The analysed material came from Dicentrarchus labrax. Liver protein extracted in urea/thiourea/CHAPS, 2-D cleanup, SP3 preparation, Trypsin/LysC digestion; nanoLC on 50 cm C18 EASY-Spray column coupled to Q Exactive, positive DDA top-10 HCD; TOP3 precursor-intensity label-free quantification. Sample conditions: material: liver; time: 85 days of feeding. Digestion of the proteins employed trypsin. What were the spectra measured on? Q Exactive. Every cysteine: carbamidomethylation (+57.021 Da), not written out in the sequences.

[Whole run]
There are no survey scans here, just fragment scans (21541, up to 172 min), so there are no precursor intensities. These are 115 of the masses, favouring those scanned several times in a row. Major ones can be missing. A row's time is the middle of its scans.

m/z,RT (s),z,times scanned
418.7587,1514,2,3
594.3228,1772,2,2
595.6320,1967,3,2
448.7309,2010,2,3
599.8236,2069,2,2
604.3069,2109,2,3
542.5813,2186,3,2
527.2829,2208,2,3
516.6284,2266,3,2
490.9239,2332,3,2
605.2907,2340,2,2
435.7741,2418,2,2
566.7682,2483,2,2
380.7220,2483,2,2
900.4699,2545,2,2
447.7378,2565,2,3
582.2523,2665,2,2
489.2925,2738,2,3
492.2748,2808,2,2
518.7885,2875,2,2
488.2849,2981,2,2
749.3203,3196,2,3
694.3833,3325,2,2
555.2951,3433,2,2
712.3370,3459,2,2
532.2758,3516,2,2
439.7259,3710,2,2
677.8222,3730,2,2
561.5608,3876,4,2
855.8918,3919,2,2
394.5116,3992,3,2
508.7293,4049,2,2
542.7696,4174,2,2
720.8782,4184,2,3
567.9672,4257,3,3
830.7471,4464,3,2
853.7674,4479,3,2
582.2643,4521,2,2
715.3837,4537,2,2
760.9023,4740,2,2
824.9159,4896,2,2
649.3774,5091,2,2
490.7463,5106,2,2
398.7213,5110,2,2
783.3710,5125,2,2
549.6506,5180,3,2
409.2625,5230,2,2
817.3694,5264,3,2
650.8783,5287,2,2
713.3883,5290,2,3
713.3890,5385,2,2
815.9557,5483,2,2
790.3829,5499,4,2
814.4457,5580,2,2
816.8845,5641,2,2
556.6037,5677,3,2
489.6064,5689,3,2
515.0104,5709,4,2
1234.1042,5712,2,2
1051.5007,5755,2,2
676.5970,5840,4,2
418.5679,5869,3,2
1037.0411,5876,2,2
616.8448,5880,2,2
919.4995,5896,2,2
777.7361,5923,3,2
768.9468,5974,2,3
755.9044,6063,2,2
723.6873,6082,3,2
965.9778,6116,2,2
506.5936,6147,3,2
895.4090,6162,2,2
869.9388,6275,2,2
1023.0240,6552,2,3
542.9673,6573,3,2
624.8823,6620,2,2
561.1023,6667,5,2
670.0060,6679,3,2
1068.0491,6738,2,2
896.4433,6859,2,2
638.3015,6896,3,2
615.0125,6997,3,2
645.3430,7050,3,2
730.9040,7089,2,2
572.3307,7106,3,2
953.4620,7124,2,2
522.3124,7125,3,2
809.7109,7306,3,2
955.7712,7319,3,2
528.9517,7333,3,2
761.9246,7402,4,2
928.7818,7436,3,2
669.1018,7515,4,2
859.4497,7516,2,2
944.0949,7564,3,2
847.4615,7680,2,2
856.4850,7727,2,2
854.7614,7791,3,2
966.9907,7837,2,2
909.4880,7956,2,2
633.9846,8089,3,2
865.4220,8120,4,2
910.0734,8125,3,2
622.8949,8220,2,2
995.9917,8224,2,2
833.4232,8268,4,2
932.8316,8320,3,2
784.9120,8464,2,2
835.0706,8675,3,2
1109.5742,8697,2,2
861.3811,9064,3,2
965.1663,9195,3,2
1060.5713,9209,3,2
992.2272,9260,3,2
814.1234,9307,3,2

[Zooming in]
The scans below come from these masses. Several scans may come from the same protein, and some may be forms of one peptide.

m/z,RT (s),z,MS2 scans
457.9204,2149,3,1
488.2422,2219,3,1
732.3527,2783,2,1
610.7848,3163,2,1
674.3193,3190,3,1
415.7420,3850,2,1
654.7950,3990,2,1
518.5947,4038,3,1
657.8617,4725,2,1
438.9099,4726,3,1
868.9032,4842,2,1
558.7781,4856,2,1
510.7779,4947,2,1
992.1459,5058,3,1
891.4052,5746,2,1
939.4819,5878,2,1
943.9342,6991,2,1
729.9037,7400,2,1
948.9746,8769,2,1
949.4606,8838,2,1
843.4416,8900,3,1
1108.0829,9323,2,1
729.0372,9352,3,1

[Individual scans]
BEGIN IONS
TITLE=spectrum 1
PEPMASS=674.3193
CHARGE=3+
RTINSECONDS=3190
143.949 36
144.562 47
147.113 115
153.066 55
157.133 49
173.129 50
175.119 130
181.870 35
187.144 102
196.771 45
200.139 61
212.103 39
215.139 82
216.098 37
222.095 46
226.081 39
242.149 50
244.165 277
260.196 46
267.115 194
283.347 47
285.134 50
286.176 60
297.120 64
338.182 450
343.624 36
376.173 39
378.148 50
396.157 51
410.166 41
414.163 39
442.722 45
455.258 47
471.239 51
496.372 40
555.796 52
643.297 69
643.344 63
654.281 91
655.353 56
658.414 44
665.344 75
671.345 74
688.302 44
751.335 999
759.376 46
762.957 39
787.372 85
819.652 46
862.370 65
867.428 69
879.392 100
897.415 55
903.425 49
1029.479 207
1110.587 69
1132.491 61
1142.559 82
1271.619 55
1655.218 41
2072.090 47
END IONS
Call: GSATSFHVQNLQPNSDYR, near certain
Source protein: Fibronectin type-III domain-containing protein 3A (A0A8C4INW9)
Assigned peaks:
* 751.335 = y6
* 338.182 = y2
* 1029.479 = b10
* 175.119 = y1
* 879.392 = y7
* 654.281 = y5
* 787.372 = b8
* 1142.559 = b11
* 862.370 = y7-NH3
* 897.415 = b9-H2O
* 242.149 = internal LQ
* 285.134 = internal FH
* 903.425 = y15++
* 455.258 = internal VQNL
* 759.376 = a8
* 688.302 = b7
* 212.103 = internal PN
* 376.173 = y6++
* 414.163 = internal PNSD
* 216.098 = b3

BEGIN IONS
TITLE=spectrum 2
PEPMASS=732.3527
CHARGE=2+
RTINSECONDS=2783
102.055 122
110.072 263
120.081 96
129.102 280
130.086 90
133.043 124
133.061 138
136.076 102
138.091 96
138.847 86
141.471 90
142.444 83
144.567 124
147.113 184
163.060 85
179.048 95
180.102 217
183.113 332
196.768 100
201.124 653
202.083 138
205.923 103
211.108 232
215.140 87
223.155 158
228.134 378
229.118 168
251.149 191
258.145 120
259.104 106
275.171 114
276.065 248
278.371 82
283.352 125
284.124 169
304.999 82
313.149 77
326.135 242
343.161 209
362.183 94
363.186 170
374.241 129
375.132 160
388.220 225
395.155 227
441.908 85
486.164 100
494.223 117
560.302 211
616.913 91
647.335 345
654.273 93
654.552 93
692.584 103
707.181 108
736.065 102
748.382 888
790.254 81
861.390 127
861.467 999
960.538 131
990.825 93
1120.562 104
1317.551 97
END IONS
Call: EVDCVITSGEVQK, near certain
Source protein: Nuclear prelamin A recognition factor-like (A0A8C4EY22)
Assigned peaks:
* 861.467 = y8
* 748.382 = y7
* 201.124 = a2
* 228.134 = internal VQ
* 647.335 = y6
* 129.102 = y1-H2O
* 276.065 = internal DC
* 326.135 = b3-H2O
* 211.108 = b2-H2O
* 560.302 = y5
* 147.113 = y1
* 229.118 = b2
* 375.132 = internal VDC
* 960.538 = y9
* 374.241 = y3
* 133.043 = imm C(cam)
* 102.055 = a1
* 258.145 = y2-NH3
* 275.171 = y2
* 1120.562 = y10
* 486.164 = b4-H2O
* 130.086 = y1-NH3
* 215.140 = internal IT

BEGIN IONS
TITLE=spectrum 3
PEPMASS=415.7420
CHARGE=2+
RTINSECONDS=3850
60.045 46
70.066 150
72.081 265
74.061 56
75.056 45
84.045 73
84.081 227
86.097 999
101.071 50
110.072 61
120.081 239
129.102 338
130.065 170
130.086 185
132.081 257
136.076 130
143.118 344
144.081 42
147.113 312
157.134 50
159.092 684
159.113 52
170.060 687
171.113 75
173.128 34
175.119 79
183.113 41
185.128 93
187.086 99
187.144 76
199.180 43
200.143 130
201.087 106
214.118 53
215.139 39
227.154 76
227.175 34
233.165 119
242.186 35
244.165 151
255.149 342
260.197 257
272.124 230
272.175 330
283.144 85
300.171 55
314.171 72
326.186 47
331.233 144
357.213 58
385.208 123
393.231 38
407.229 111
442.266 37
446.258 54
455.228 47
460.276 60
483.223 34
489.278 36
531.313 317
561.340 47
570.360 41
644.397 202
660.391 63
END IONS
Call: WLAEALK, near certain
Source protein: Sulfurtransferase (LOC127354484, A0A8P4KQJ4)
Assigned peaks:
* 86.097 = imm L/I
* 159.092 = imm W
* 129.102 = y1-H2O
* 272.175 = a2
* 531.313 = y5
* 147.113 = y1
* 260.197 = y2
* 272.124 = internal AEA
* 84.081 = imm K-NH3
* 644.397 = y6
* 130.086 = y1-NH3
* 331.233 = y3
* 385.208 = internal LAEA
* 407.229 = precursor-NH3++
* 84.045 = imm E-H2O
* 314.171 = internal LAE
* 460.276 = y4
* 300.171 = b2
* 442.266 = y4-H2O
* 242.186 = y2-H2O

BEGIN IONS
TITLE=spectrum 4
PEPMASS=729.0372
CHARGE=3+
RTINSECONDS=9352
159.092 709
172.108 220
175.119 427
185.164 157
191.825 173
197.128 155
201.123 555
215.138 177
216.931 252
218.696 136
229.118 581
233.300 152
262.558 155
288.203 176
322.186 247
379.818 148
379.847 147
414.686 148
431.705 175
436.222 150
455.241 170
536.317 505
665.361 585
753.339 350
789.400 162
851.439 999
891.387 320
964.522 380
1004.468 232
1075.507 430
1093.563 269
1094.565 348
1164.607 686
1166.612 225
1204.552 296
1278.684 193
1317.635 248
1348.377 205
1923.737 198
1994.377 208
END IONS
Call: QADDLIDHLAEIWETLFR, very likely
Source protein: Proteasome-associated protein ECM29 homolog (ecpas, A0A8P4G7D9)
Assigned peaks:
* 851.439 = y6
* 159.092 = imm W
* 1164.607 = y9
* 665.361 = y5
* 229.118 = internal DL
* 201.123 = internal DL-CO
* 536.317 = y4
* 1075.507 = b10-NH3
* 175.119 = y1
* 964.522 = y7
* 753.339 = b7-H2O
* 1094.565 = y8 iso1
* 891.387 = b8-NH3
* 1204.552 = b11-NH3
* 1093.563 = y8
* 1317.635 = b12-NH3
* 322.186 = y2
* 1004.468 = b9-NH3
* 172.108 = a2
* 215.138 = internal TL
* 197.128 = internal TL-H2O

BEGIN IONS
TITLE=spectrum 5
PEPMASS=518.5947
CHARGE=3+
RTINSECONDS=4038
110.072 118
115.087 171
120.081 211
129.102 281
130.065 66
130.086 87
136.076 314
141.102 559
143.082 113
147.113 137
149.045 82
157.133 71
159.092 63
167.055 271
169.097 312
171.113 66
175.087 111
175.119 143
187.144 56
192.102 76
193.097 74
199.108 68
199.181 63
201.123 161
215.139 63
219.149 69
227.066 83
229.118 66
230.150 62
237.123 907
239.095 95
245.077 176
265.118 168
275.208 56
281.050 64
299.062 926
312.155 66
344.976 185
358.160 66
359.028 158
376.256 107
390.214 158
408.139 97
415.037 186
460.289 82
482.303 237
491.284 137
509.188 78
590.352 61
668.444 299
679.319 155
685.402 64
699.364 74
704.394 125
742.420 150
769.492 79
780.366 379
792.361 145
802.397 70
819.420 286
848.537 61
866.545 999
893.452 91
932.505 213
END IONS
Call: TYEDILDNVDTKK, near certain
Source protein: Sulfurtransferase (LOC127354484, A0A8P4KQJ4)
Assigned peaks:
* 237.123 = a2
* 136.076 = imm Y
* 819.420 = y7
* 129.102 = y1-H2O
* 932.505 = y8
* 265.118 = b2
* 147.113 = y1
* 491.284 = y4
* 704.394 = y6
* 376.256 = y3
* 408.139 = internal YED
* 130.086 = y1-NH3
* 509.188 = b4
* 802.397 = y7-NH3
* 358.160 = internal EDI
* 590.352 = y5
* 275.208 = y2

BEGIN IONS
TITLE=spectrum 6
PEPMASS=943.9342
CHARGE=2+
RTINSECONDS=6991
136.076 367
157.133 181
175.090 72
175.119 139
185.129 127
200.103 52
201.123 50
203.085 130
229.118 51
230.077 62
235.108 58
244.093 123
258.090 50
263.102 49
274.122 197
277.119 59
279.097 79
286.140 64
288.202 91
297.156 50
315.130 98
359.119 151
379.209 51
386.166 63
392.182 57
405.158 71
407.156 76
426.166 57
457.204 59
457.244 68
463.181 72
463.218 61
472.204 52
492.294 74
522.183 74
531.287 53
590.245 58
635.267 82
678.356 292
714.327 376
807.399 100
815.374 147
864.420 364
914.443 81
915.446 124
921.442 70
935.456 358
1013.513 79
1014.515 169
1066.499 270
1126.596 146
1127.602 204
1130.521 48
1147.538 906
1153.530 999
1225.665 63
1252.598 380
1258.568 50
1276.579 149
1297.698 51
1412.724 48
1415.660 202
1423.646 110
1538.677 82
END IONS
Call: LDGGEYVSMAGEFNELR, near certain
Source protein: 2,4-dienoyl-CoA reductase [(3E)-enoyl-CoA-producing], mitochondrial (decr1, A0A8P4KTI0)
Assigned peaks:
* 1153.530 = y10
* 1252.598 = y11
* 136.076 = imm Y
* 864.420 = y7
* 935.456 = y8
* 678.356 = y5
* 1066.499 = y9
* 1415.660 = y12
* 359.119 = internal DGGE
* 175.119 = y1
* 203.085 = internal MA
* 244.093 = internal NE
* 807.399 = y6
* 288.202 = y2
* 635.267 = b6
* 407.156 = internal GGEY
* 175.090 = internal MA-CO
* 286.140 = b3
* 230.077 = internal DGG
* 277.119 = internal EF
* 392.182 = internal EYV
* 531.287 = y4
* 472.204 = b5
* 229.118 = b2
* 201.123 = a2

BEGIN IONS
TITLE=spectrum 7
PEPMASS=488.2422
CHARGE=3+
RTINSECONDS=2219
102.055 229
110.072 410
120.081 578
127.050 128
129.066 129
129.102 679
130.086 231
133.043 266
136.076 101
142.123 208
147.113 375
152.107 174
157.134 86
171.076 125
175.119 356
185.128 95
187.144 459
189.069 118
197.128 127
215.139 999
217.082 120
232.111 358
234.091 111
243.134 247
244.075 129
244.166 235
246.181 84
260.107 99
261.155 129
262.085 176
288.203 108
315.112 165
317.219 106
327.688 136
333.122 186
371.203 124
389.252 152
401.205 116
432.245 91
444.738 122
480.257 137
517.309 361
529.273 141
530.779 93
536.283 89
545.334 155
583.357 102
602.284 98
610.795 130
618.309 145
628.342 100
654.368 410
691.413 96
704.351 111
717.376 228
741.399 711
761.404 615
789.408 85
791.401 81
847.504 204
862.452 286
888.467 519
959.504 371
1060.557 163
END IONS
Call: LECTAFSHQTLR, near certain
Source protein: Fibronectin type-III domain-containing protein 3A (A0A8C4INW9)
Assigned peaks:
* 215.139 = a2
* 741.399 = y6
* 120.081 = imm F
* 888.467 = y7
* 654.368 = y5
* 110.072 = imm H
* 959.504 = y8
* 517.309 = y4
* 175.119 = y1
* 133.043 = imm C(cam)
* 243.134 = b2
* 102.055 = imm E
* 333.122 = internal CTA
* 262.085 = internal CT
* 315.112 = internal CTA-H2O
* 1060.557 = y9
* 389.252 = y3
* 480.257 = y8++
* 327.688 = y5++
* 610.795 = y10++
* 244.075 = internal CT-H2O
* 371.203 = y6++
* 444.738 = y7++
* 234.091 = internal CT-CO
* 288.203 = y2
* 602.284 = y10-NH3++
* 530.779 = y9++

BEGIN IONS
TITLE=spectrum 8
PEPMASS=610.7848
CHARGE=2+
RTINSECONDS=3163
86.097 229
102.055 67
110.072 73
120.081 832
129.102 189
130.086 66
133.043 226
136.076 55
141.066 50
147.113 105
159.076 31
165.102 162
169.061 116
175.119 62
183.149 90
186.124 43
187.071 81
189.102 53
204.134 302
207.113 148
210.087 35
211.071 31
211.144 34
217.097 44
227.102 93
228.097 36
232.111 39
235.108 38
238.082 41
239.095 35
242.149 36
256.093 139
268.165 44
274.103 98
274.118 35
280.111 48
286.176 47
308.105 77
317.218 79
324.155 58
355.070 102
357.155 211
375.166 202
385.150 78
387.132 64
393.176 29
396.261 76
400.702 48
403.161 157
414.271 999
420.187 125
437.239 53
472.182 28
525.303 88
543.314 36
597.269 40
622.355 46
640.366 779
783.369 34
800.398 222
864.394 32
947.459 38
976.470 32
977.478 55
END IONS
Call: EGSFCPEPLGK, near certain
Source protein: allantoinase (zgc:103559, A0A8P4GI96)
Assigned peaks:
* 414.271 = y4
* 120.081 = imm F
* 640.366 = y6
* 204.134 = y2
* 86.097 = imm L/I
* 133.043 = imm C(cam)
* 800.398 = y7
* 129.102 = y1-H2O
* 403.161 = b4-H2O
* 207.113 = internal SF-CO
* 256.093 = b3-H2O
* 169.061 = b2-H2O
* 147.113 = y1
* 274.103 = b3
* 227.102 = internal PE
* 183.149 = internal PL-CO
* 525.303 = y5-H2O
* 187.071 = b2
* 317.218 = y3
* 308.105 = internal FC
* 396.261 = y4-H2O
* 102.055 = a1
* 130.086 = y1-NH3
* 387.132 = internal CPE
* 324.155 = internal PEP
* 437.239 = internal PEPL
* 400.702 = y7++
* 280.111 = internal FC-CO
* 622.355 = y6-H2O
* 217.097 = internal SF-H2O
* 268.165 = internal PLG
* 186.124 = y2-H2O
* 235.108 = internal SF
* 947.459 = y8
* 543.314 = y5
* 211.144 = internal PL
* 783.369 = y7-NH3
* 159.076 = a2

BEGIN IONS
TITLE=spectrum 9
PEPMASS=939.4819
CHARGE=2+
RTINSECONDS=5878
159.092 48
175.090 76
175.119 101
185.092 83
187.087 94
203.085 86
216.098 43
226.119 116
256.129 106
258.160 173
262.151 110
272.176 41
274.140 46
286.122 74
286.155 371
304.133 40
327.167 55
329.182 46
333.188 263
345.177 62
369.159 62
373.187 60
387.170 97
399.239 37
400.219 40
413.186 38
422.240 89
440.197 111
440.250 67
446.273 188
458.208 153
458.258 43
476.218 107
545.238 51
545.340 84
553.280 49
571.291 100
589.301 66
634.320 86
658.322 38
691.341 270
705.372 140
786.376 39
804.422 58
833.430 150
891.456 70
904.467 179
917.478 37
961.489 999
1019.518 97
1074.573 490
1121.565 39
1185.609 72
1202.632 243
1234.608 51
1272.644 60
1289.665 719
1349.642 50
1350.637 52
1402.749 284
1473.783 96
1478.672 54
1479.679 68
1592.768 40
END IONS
Call: AMTTALSQLGAQCVIASR, near certain
Source protein: 2,4-dienoyl-CoA reductase [(3E)-enoyl-CoA-producing], mitochondrial (decr1, A0A8P4KTI0)
Assigned peaks:
* 961.489 = y9
* 1289.665 = y12
* 1074.573 = y10
* 1402.749 = y13
* 333.188 = y3
* 1202.632 = y11
* 446.273 = y4
* 904.467 = y8
* 458.208 = b5-H2O
* 833.430 = y7
* 705.372 = y6
* 262.151 = y2
* 476.218 = b5
* 256.129 = internal TTA-H2O
* 175.119 = y1
* 571.291 = b6-H2O
* 387.170 = b4-H2O
* 1473.783 = y14
* 203.085 = b2
* 545.340 = y5
* 175.090 = a2
* 286.122 = b3-H2O
* 1185.609 = y11-NH3
* 589.301 = b6
* 1272.644 = y12-NH3
* 329.182 = internal LSQ
* 274.140 = internal TTA
* 216.098 = internal SQ
* 304.133 = b3
* 400.219 = internal ALSQ
* 786.376 = b8-H2O
* 658.322 = b7-H2O
* 917.478 = b9
Probably mixed in: VWIEDNTGASIGPDFQK/2 at m/z 938.96, with b2 286.155, b3 399.239, y3 422.240, y5 634.320, y6 691.341, y7 804.422, y8 891.456, y10 1019.518, y12 1234.608, y13 1349.642, y14 1478.672

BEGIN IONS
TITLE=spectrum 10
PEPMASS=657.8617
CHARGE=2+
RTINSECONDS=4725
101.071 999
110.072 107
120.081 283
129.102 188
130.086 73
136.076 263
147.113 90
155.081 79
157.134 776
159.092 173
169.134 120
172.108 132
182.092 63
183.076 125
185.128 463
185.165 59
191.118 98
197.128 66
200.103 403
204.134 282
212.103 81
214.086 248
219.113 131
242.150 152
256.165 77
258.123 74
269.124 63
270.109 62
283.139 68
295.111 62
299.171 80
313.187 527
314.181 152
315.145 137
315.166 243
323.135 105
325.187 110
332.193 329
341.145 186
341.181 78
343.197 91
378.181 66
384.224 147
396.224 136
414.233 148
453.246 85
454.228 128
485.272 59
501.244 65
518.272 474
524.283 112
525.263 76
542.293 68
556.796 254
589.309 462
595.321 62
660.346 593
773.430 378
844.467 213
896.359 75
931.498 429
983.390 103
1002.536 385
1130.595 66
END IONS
Call: ALQASALAAWQGK, very likely
Source protein: Fructose-bisphosphate aldolase (aldob, A0A8C4EGH7)
Assigned peaks:
* 101.071 = imm Q
* 157.134 = a2
* 660.346 = y6
* 313.187 = b3
* 518.272 = y4
* 185.128 = b2
* 589.309 = y5
* 931.498 = y9
* 200.103 = internal QA
* 1002.536 = y10
* 773.430 = y7
* 332.193 = y3
* 204.134 = y2
* 556.796 = y11-H2O++
* 315.166 = y3-NH3
* 844.467 = y8
* 129.102 = y1-H2O
* 159.092 = imm W
* 242.150 = internal LQ
* 314.181 = y3-H2O
* 384.224 = b4
* 315.145 = internal WQ
* 172.108 = internal QA-CO
* 454.228 = b5-NH3
* 524.283 = b6-H2O
* 343.197 = internal ASAL
* 147.113 = y1
* 453.246 = b5-H2O
* 256.165 = internal ALA
* 525.263 = b6-NH3
* 258.123 = internal AW
* 130.086 = y1-NH3
* 542.293 = b6
* 1130.595 = y11
* 501.244 = y4-NH3

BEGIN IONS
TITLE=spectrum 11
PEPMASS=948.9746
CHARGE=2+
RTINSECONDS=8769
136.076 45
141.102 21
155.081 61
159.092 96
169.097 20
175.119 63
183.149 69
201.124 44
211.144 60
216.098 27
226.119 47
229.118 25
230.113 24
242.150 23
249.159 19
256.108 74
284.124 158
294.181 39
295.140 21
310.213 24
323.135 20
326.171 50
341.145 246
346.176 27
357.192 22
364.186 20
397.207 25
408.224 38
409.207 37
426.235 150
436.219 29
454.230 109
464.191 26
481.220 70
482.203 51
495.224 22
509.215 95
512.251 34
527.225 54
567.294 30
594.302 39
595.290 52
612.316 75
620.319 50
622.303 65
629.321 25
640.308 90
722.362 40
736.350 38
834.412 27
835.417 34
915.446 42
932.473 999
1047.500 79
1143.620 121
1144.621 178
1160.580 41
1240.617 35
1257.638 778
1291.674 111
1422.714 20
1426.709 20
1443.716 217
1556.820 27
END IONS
Call: GPADIWPLDPVNGGWFR, near certain
Source protein: N-acylethanolamine-hydrolyzing acid amidase (NAAA, E6ZFN9)
Assigned peaks:
* 932.473 = y8
* 1257.638 = y11
* 341.145 = b4
* 1443.716 = y12
* 284.124 = internal PAD
* 426.235 = a5
* 454.230 = b5
* 159.092 = imm W
* 640.308 = b6
* 1047.500 = y9
* 612.316 = a6
* 183.149 = internal PL-CO
* 622.303 = y5
* 175.119 = y1
* 155.081 = b2
* 211.144 = internal PL
* 620.319 = y11-H2O++
* 326.171 = internal PLD
* 226.119 = b3
* 201.124 = internal DI-CO
* 915.446 = y8-NH3
* 1160.580 = y10
* 722.362 = y12++
* 736.350 = y6
* 1240.617 = y11-NH3
* 512.251 = internal DIWP
* 835.417 = y7
* 436.219 = b5-H2O
* 629.321 = y11++
* 229.118 = internal DI
* 397.207 = internal PADI
* 141.102 = internal PA-CO
* 323.135 = b4-H2O
* 169.097 = internal PA

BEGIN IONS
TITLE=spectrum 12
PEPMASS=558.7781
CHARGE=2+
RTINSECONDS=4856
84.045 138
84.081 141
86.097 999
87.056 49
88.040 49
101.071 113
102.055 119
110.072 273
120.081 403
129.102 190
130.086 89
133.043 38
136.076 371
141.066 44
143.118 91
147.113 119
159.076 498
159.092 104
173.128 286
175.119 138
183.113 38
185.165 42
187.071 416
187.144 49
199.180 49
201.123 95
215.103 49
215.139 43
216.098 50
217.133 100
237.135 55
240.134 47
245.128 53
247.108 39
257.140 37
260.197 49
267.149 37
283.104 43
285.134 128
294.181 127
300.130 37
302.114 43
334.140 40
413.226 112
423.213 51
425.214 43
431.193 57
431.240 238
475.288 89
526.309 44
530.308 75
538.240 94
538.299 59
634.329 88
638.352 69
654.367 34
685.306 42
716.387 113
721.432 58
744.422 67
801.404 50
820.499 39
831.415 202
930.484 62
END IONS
Call: DAVDWVHFK, near certain
Source protein: 5'-nucleotidase, cytosolic IIb (nt5c2b, A0A8C4IGP8)
Assigned peaks:
* 159.076 = a2
* 187.071 = b2
* 120.081 = imm F
* 110.072 = imm H
* 431.240 = y3
* 831.415 = y6
* 129.102 = y1-H2O
* 84.081 = imm K-NH3
* 294.181 = y2
* 147.113 = y1
* 716.387 = y5
* 159.092 = imm W
* 538.240 = internal DWVH
* 130.086 = y1-NH3
* 530.308 = y4
* 930.484 = y7
* 423.213 = internal WVH
* 88.040 = a1

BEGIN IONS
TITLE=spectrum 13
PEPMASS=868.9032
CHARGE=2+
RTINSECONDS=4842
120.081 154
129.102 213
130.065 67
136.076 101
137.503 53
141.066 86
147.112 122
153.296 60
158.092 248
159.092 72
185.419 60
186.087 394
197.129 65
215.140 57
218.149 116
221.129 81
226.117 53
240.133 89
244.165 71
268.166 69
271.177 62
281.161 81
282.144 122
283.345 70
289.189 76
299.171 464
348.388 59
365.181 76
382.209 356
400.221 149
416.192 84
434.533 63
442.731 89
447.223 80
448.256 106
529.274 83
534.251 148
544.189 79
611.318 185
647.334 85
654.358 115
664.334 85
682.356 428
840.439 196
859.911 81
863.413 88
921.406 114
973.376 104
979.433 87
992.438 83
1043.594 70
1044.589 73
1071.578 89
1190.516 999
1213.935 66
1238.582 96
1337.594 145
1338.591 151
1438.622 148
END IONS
Call: NALTFPDDSEISNDAK, near certain
Source protein: Rho-associated protein kinase (rock1, A0A8C4ERE8)
Assigned peaks:
* 1190.516 = y11
* 299.171 = b3
* 186.087 = b2
* 382.209 = b4-H2O
* 158.092 = a2
* 129.102 = y1-H2O
* 120.081 = imm F
* 1338.591 = y12 iso1
* 400.221 = b4
* 534.251 = y5
* 1438.622 = y13
* 1337.594 = y12
* 282.144 = b3-NH3
* 147.112 = y1
* 218.149 = y2
* 863.413 = y8
* 647.334 = y6
* 529.274 = b5-H2O
* 281.161 = b3-H2O
* 447.223 = y4
* 544.189 = internal PDDSE
* 197.129 = internal LT-H2O
* 271.177 = a3
* 215.140 = internal LT

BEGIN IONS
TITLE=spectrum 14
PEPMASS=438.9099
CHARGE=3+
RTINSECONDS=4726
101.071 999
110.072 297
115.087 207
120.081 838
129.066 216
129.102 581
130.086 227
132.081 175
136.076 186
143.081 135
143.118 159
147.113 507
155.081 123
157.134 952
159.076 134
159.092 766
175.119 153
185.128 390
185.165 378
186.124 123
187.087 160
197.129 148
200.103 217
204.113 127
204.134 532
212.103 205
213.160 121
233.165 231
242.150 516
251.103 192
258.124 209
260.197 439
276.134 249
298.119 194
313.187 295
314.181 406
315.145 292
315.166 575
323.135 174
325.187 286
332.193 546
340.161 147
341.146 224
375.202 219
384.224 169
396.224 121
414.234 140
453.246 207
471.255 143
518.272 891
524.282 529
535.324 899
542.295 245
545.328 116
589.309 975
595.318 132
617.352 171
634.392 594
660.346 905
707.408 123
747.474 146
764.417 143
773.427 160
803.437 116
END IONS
Same neutral mass as scan 10, in a different charge state and at about the same time. The peaks in common include scan 10's b6, y1, y2, y3, y4, y5, y6 and y7.
Call: ALQASALAAWQGK, very likely or QALQTIEEARR, long shot
Different peptides fit this precursor.
Source protein: Fructose-bisphosphate aldolase (aldob, A0A8C4EGH7)
Assigned peaks, taking the likeliest candidate:
* 101.071 = imm Q
* 589.309 = y5
* 157.134 = a2
* 660.346 = y6
* 518.272 = y4
* 159.092 = imm W
* 129.102 = y1-H2O
* 315.166 = y3-NH3
* 332.193 = y3
* 204.134 = y2
* 524.282 = b6-H2O
* 242.150 = internal LQ
* 147.113 = y1
* 314.181 = y3-H2O
* 185.128 = b2
* 313.187 = b3
* 315.145 = internal WQ
* 542.295 = b6
* 130.086 = y1-NH3
* 200.103 = internal QA
* 258.124 = internal AW
* 453.246 = b5-H2O
* 115.087 = internal AA-CO
* 384.224 = b4
* 773.427 = y7
* 471.255 = b5
* 143.081 = internal AA
* 159.076 = internal AS
* 186.124 = y2-H2O

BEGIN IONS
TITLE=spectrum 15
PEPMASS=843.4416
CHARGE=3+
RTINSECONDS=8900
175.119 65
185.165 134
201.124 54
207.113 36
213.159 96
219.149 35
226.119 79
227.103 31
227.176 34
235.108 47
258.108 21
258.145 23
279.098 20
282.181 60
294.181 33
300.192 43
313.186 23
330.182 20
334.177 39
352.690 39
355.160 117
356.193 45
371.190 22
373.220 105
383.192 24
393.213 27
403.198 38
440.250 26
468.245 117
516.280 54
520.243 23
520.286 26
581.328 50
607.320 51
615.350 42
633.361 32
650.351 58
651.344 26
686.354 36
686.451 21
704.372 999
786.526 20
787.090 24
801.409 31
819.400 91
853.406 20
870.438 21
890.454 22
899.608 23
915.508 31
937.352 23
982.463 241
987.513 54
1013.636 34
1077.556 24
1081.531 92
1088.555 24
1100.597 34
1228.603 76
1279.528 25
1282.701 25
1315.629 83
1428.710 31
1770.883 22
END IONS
Call: LVSIGYPQELLSFVYDPSFPTR, near certain
Source protein: 5'-nucleotidase, cytosolic IIb (nt5c2b, A0A8C4IGP8)
Assigned peaks:
* 704.372 = y6
* 982.463 = y8
* 185.165 = a2
* 468.245 = internal PQEL
* 355.160 = internal PQE
* 373.220 = y3
* 213.159 = b2
* 1081.531 = y9
* 819.400 = y7
* 1315.629 = y11
* 226.119 = internal PQ
* 1228.603 = y10
* 175.119 = y1
* 282.181 = b3-H2O
* 201.124 = internal SI
* 987.513 = b9
* 607.320 = y5
* 581.328 = internal PQELL
* 235.108 = internal SF
* 356.193 = y3-NH3
* 300.192 = b3
* 615.350 = b6-H2O
* 352.690 = y6++
* 334.177 = internal IGY
* 207.113 = internal SF-CO
* 227.176 = internal LL
* 1100.597 = b10
* 633.361 = b6
* 1428.710 = y12
* 520.286 = y4
* 1282.701 = b12-H2O
* 258.145 = internal SIG
* 371.190 = internal QEL
* 258.108 = internal QE
* 279.098 = internal YD

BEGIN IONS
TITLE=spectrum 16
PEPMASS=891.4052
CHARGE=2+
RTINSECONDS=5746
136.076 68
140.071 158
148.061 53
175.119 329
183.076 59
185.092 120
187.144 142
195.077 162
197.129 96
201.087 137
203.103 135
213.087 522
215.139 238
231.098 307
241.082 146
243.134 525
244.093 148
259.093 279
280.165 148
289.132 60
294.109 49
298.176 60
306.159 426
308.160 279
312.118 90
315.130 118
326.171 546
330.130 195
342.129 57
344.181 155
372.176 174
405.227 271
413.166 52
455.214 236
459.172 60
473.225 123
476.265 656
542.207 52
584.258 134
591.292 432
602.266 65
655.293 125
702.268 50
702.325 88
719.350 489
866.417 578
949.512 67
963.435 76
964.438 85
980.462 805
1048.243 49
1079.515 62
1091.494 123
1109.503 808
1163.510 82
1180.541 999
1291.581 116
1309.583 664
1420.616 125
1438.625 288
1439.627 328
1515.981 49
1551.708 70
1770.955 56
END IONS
Call: ETLEEAENFQDAVMR, near certain
Source protein: N-acylethanolamine-hydrolyzing acid amidase (NAAA, E6ZFN9)
Assigned peaks:
* 1180.541 = y10
* 1109.503 = y9
* 980.462 = y8
* 1309.583 = y11
* 476.265 = y4
* 866.417 = y7
* 326.171 = b3-H2O
* 243.134 = internal LE
* 213.087 = b2-H2O
* 719.350 = y6
* 591.292 = y5
* 306.159 = y2
* 175.119 = y1
* 1439.627 = y12 iso1
* 231.098 = b2
* 1438.625 = y12
* 259.093 = internal EE
* 405.227 = y3
* 215.139 = internal TL
* 455.214 = b4-H2O
* 330.130 = internal EEA
* 372.176 = internal LEE
* 344.181 = b3
* 244.093 = internal EN
* 241.082 = internal EE-H2O
* 187.144 = internal TL-CO
* 201.087 = internal EA
* 203.103 = a2
* 584.258 = b5-H2O
* 1420.616 = y12-H2O
* 655.293 = y11++
* 1091.494 = y9-H2O
* 473.225 = b4
* 315.130 = internal AEN
* 1291.581 = y11-H2O
* 197.129 = internal TL-H2O
* 312.118 = internal EEA-H2O
* 702.325 = y6-NH3
* 964.438 = y8-NH3 iso1
* 1163.510 = y10-NH3
* 963.435 = y8-NH3
* 1551.708 = y13
* 602.266 = b5
* 459.172 = internal EEAE
* 289.132 = y2-NH3
* 183.076 = internal EA-H2O

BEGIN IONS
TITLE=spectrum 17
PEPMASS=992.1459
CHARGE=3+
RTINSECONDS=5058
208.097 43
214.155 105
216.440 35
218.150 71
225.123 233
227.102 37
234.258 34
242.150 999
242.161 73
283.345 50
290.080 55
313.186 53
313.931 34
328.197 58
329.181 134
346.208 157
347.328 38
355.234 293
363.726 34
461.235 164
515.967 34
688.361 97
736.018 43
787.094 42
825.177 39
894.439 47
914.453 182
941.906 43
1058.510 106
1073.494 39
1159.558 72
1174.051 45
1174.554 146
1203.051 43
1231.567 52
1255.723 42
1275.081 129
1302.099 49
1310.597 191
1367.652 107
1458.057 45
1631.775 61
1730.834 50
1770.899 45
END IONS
Call: IQIASDSGGMLDRPCTLTGSPENIDQAK, very likely
Source protein: K Homology domain-containing protein (fubp3, A0A8C4DPE3)
Assigned peaks:
* 242.150 = b2
* 355.234 = b3
* 225.123 = b2-NH3
* 1310.597 = y25++
* 914.453 = y8
* 461.235 = y4
* 346.208 = y3
* 329.181 = y3-NH3
* 1275.081 = y24++
* 1058.510 = y10
* 214.155 = a2
* 688.361 = y6
* 1159.558 = y11
* 218.150 = y2
* 328.197 = y3-H2O
* 313.186 = internal QIA
* 1231.567 = y23++
* 1302.099 = y25-NH3++
* 1174.051 = y22++
* 227.102 = internal PE

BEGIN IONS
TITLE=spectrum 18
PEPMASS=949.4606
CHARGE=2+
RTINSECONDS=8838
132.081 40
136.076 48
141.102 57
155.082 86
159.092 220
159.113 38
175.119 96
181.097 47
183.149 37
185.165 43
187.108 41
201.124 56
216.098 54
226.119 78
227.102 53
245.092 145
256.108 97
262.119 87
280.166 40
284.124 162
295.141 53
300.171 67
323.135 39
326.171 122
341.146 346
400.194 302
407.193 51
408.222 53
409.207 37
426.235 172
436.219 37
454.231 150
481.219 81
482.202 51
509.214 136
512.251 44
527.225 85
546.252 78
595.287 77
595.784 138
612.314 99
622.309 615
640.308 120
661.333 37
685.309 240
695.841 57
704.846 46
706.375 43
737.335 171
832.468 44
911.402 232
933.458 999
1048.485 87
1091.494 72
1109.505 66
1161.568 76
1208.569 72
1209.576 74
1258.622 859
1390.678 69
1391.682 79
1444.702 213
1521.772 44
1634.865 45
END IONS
Compared with scan 11, this peptide measures about 0.97 Da heavier. Shared peaks include scan 11's b2, b3, b4, b5, b6, y1 and y5. Shifted by that mass: scan 11's y6 to 737.335, y8 to 933.458, y9 to 1048.485, y10 to 1161.568, y11 to 1258.622.
Call: GPADIWPLDPVN[Deamidated]GGWFR, very likely
Source protein: N-acylethanolamine-hydrolyzing acid amidase (NAAA, E6ZFN9)
Assigned peaks:
* 933.458 = y8
* 1258.622 = y11
* 622.309 = y5
* 341.146 = b4
* 159.092 = imm W
* 1444.702 = y12
* 426.235 = a5
* 737.335 = y6
* 284.124 = internal PAD
* 454.231 = b5
* 326.171 = internal PLD
* 640.308 = b6
* 612.314 = a6
* 175.119 = y1
* 1048.485 = y9
* 155.082 = b2
* 226.119 = b3
* 1161.568 = y10
* 300.171 = internal IW
* 512.251 = internal DIWP
* 323.135 = b4-H2O
* 436.219 = b5-H2O

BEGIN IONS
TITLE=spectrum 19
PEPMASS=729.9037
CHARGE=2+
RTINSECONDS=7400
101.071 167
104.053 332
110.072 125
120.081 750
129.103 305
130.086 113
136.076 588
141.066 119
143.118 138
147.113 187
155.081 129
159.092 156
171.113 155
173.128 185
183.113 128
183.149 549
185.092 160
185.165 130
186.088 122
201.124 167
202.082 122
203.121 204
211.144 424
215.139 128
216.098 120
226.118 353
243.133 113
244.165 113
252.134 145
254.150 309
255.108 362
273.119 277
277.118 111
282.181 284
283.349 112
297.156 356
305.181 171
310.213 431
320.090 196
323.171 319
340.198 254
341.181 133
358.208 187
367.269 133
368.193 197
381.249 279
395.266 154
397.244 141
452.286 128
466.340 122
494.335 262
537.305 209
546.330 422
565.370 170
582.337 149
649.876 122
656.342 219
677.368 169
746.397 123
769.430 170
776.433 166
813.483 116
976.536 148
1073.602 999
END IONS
Call: GGASLPSLVCVITGK, near certain
Source protein: Chitobiosyldiphosphodolichol beta-mannosyltransferase (alg1, A0A8C4I7M8)
Assigned peaks:
* 1073.602 = y10
* 255.108 = b4-H2O
* 129.103 = y1-H2O
* 273.119 = b4
* 656.342 = internal PSLVCV
* 537.305 = y10++
* 368.193 = b5-H2O
* 147.113 = y1
* 305.181 = y3
* 677.368 = y6
* 776.433 = y7
* 397.244 = internal PSLV
* 186.088 = b3
* 216.098 = internal GAS
* 130.086 = y1-NH3

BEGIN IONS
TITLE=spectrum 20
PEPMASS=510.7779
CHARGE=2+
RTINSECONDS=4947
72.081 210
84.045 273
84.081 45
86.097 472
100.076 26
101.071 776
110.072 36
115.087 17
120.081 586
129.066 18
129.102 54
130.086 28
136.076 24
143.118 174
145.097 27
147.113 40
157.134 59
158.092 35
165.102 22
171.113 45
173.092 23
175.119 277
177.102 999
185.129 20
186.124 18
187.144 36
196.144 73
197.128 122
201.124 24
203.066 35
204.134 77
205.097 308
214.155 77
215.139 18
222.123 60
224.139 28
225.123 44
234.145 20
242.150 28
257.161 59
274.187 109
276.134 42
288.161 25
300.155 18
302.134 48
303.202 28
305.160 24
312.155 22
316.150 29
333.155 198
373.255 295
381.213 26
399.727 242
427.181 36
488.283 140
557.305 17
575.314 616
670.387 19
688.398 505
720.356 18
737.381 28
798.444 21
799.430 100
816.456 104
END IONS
Call: GFQLSDVVR, near certain
Source protein: allantoinase (zgc:103559, A0A8P4GI96)
Assigned peaks:
* 177.102 = a2
* 101.071 = imm Q
* 575.314 = y5
* 120.081 = imm F
* 688.398 = y6
* 86.097 = imm L/I
* 205.097 = b2
* 373.255 = y3
* 175.119 = y1
* 84.045 = imm Q-NH3
* 399.727 = y7-H2O++
* 72.081 = imm V
* 333.155 = b3
* 488.283 = y4
* 274.187 = y2
* 816.456 = y7
* 799.430 = y7-NH3
* 214.155 = internal QL-CO
* 257.161 = y2-NH3
* 302.134 = internal SDV
* 276.134 = internal FQ
* 158.092 = y1-NH3
* 203.066 = internal SD
* 316.150 = internal LSD
* 242.150 = internal QL
* 288.161 = y5++
* 305.160 = a3
* 201.124 = internal LS
* 798.444 = y7-H2O
* 670.387 = y6-H2O
* 557.305 = y5-H2O

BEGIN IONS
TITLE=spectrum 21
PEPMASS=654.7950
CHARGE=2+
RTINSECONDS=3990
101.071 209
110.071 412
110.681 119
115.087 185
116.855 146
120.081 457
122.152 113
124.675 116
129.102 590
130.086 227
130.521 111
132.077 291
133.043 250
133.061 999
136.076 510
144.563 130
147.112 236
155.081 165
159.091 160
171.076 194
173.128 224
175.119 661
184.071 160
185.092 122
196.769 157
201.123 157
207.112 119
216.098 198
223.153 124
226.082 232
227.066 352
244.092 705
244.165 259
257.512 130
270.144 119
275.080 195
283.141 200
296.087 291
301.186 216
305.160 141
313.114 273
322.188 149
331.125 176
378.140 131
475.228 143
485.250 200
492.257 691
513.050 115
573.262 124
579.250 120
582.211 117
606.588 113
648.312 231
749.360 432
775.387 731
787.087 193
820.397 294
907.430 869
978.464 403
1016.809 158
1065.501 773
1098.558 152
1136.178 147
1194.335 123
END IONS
Call: DQSASATYYFR, near certain
Source protein: Platelet-activating factor acetylhydrolase (pla2g7, A0A8C4NKF1)
Assigned peaks:
* 907.430 = y7
* 1065.501 = y9
* 244.092 = b2
* 175.119 = y1
* 136.076 = imm Y
* 120.081 = imm F
* 749.360 = y5
* 978.464 = y8
* 227.066 = b2-NH3
* 820.397 = y6
* 313.114 = b3-H2O
* 226.082 = b2-H2O
* 648.312 = y4
* 101.071 = imm Q
* 485.250 = y3
* 216.098 = a2
* 331.125 = b3
* 322.188 = y2
* 305.160 = y2-NH3

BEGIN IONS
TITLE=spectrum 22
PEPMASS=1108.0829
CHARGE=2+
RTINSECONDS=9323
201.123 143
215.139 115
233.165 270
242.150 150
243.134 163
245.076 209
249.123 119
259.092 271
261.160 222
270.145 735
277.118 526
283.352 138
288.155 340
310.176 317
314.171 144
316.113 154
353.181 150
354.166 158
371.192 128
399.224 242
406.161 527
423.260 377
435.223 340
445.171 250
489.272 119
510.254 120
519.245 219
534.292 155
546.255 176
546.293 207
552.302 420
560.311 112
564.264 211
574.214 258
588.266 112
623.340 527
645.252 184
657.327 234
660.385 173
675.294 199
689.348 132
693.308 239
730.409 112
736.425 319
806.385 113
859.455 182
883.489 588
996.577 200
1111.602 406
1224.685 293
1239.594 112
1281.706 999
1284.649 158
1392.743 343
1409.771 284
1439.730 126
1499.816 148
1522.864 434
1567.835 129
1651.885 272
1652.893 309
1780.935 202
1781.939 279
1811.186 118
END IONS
Call: SSLFEELQGLDIFLAELYK, near certain
Source protein: 5'-nucleotidase, cytosolic IIb (nt5c2b, A0A8C4IGP8)
Assigned peaks:
* 1281.706 = y11
* 270.145 = b3-H2O
* 883.489 = y7
* 406.161 = internal FEE
* 623.340 = y5
* 277.118 = internal FE
* 552.302 = y4
* 1111.602 = y9
* 423.260 = y3
* 1392.743 = y12-NH3
* 435.223 = b4
* 288.155 = b3
* 736.425 = y6
* 310.176 = y2
* 1652.893 = y14 iso1
* 1224.685 = y10
* 1409.771 = y12
* 1781.939 = y15 iso1
* 1651.885 = y14
* 259.092 = internal EE
* 233.165 = internal LF-CO
* 399.224 = internal GLDI
* 693.308 = b6
* 261.160 = internal LF
* 519.245 = internal LFEE
* 564.264 = b5
* 1780.935 = y15
* 996.577 = y8
* 675.294 = b6-H2O
* 546.255 = b5-H2O
* 243.134 = internal EL
* 534.292 = y4-H2O
* 353.181 = internal ELQ-H2O
* 242.150 = internal LQ
* 314.171 = internal LAE
* 201.123 = internal SL
* 371.192 = internal ELQ
* 249.123 = internal FE-CO
* 489.272 = internal LDIF
* 215.139 = internal EL-CO
* 806.385 = b7

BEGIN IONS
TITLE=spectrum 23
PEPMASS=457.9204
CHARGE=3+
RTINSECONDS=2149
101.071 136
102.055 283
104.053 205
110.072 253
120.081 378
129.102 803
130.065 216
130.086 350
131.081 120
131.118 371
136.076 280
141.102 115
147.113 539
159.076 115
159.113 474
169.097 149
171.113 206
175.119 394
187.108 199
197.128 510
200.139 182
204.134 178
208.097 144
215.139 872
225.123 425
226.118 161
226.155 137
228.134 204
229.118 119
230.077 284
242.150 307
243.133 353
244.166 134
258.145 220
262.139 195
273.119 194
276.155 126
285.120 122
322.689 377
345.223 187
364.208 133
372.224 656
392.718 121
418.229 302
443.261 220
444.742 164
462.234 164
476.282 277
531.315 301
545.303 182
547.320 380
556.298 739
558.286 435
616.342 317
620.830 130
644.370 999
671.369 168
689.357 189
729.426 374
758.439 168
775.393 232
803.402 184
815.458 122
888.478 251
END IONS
Call: LQLELNQEKEK, near certain
Source protein: Rho-associated protein kinase (rock1, A0A8C4ERE8)
Assigned peaks:
* 129.102 = y1-H2O
* 147.113 = y1
* 225.123 = b2-NH3
* 130.086 = y1-NH3
* 242.150 = b2
* 102.055 = imm E
* 888.478 = y7
* 775.393 = y6
* 258.145 = y2-H2O
* 444.742 = y7++
* 101.071 = imm Q
* 620.830 = y10-H2O++
* 276.155 = y2
Probably mixed in: TGNLIGVDK/2 at m/z 458.76, with b2 159.076, y2 262.139, b3 273.119, y4 418.229, y5 531.315, y7 758.439, y8 815.458

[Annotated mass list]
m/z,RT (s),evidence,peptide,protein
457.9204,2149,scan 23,LQLELNQEKEK,rock1
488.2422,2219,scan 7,LECTAFSHQTLR,Fibronectin type-III domain-containing protein 3A (A0A8C4INW9)
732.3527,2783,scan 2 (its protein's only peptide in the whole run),EVDCVITSGEVQK,Nuclear prelamin A recognition factor-like (A0A8C4EY22) (rests on one peptide)
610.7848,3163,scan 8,EGSFCPEPLGK,allantoinase (A0A8P4GI96)
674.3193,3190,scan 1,GSATSFHVQNLQPNSDYR,Fibronectin type-III domain-containing protein 3A (A0A8C4INW9)
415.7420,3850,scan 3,WLAEALK,Sulfurtransferase (A0A8P4KQJ4)
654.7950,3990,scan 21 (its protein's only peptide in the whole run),DQSASATYYFR,pla2g7 (rests on one peptide)
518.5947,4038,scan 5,TYEDILDNVDTKK,Sulfurtransferase (A0A8P4KQJ4)
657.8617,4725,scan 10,ALQASALAAWQGK,aldob
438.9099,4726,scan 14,ALQASALAAWQGK,aldob
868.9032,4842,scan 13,NALTFPDDSEISNDAK,rock1
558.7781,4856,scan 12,DAVDWVHFK,nt5c2b
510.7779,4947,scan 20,GFQLSDVVR,allantoinase (A0A8P4GI96)
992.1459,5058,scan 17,IQIASDSGGMLDRPCTLTGSPENIDQAK,fubp3
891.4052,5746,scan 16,ETLEEAENFQDAVMR,NAAA
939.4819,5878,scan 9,AMTTALSQLGAQCVIASR,decr1
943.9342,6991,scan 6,LDGGEYVSMAGEFNELR,decr1
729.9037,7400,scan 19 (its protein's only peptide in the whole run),GGASLPSLVCVITGK,alg1 (rests on one peptide)
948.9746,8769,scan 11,GPADIWPLDPVNGGWFR,NAAA
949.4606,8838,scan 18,GPADIWPLDPVN[Deamidated]GGWFR,NAAA
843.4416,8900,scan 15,LVSIGYPQELLSFVYDPSFPTR,nt5c2b
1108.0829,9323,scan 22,SSLFEELQGLDIFLAELYK,nt5c2b
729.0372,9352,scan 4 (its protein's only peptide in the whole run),QADDLIDHLAEIWETLFR,ecpas (rests on one peptide)

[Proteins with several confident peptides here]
- Scans 1 and 7: 2 peptides of Fibronectin type-III domain-containing protein 3A (A0A8C4INW9). These scans cover residues 965-976 and 1105-1122 of its 1208 residues.
- Scans 3 and 5: 2 peptides of Sulfurtransferase (LOC127354484, A0A8P4KQJ4). These scans cover residues 13-19 and 160-172 of its 292 residues.
- Scans 6 and 9: 2 peptides of 2,4-dienoyl-CoA reductase [(3E)-enoyl-CoA-producing], mitochondrial (decr1, A0A8P4KTI0). These scans cover residues 87-104 and 312-328 of its 348 residues.
- Scans 8 and 20: 2 peptides of allantoinase (zgc:103559, A0A8P4GI96). These scans cover residues 355-363 and 437-447 of its 452 residues.
- Scans 11, 16 and 18: 2 peptides of N-acylethanolamine-hydrolyzing acid amidase (NAAA, E6ZFN9). These scans cover residues 211-225 and 256-272 of its 368 residues.
- Scans 12, 15 and 22: 3 peptides of 5'-nucleotidase, cytosolic IIb (nt5c2b, A0A8C4IGP8). These scans cover residues 109-130, 220-228 and 403-421 of its 595 residues.
- Scans 13 and 23: 2 peptides of Rho-associated protein kinase (rock1, A0A8C4ERE8). These scans cover residues 295-310 and 1046-1056 of its 1381 residues.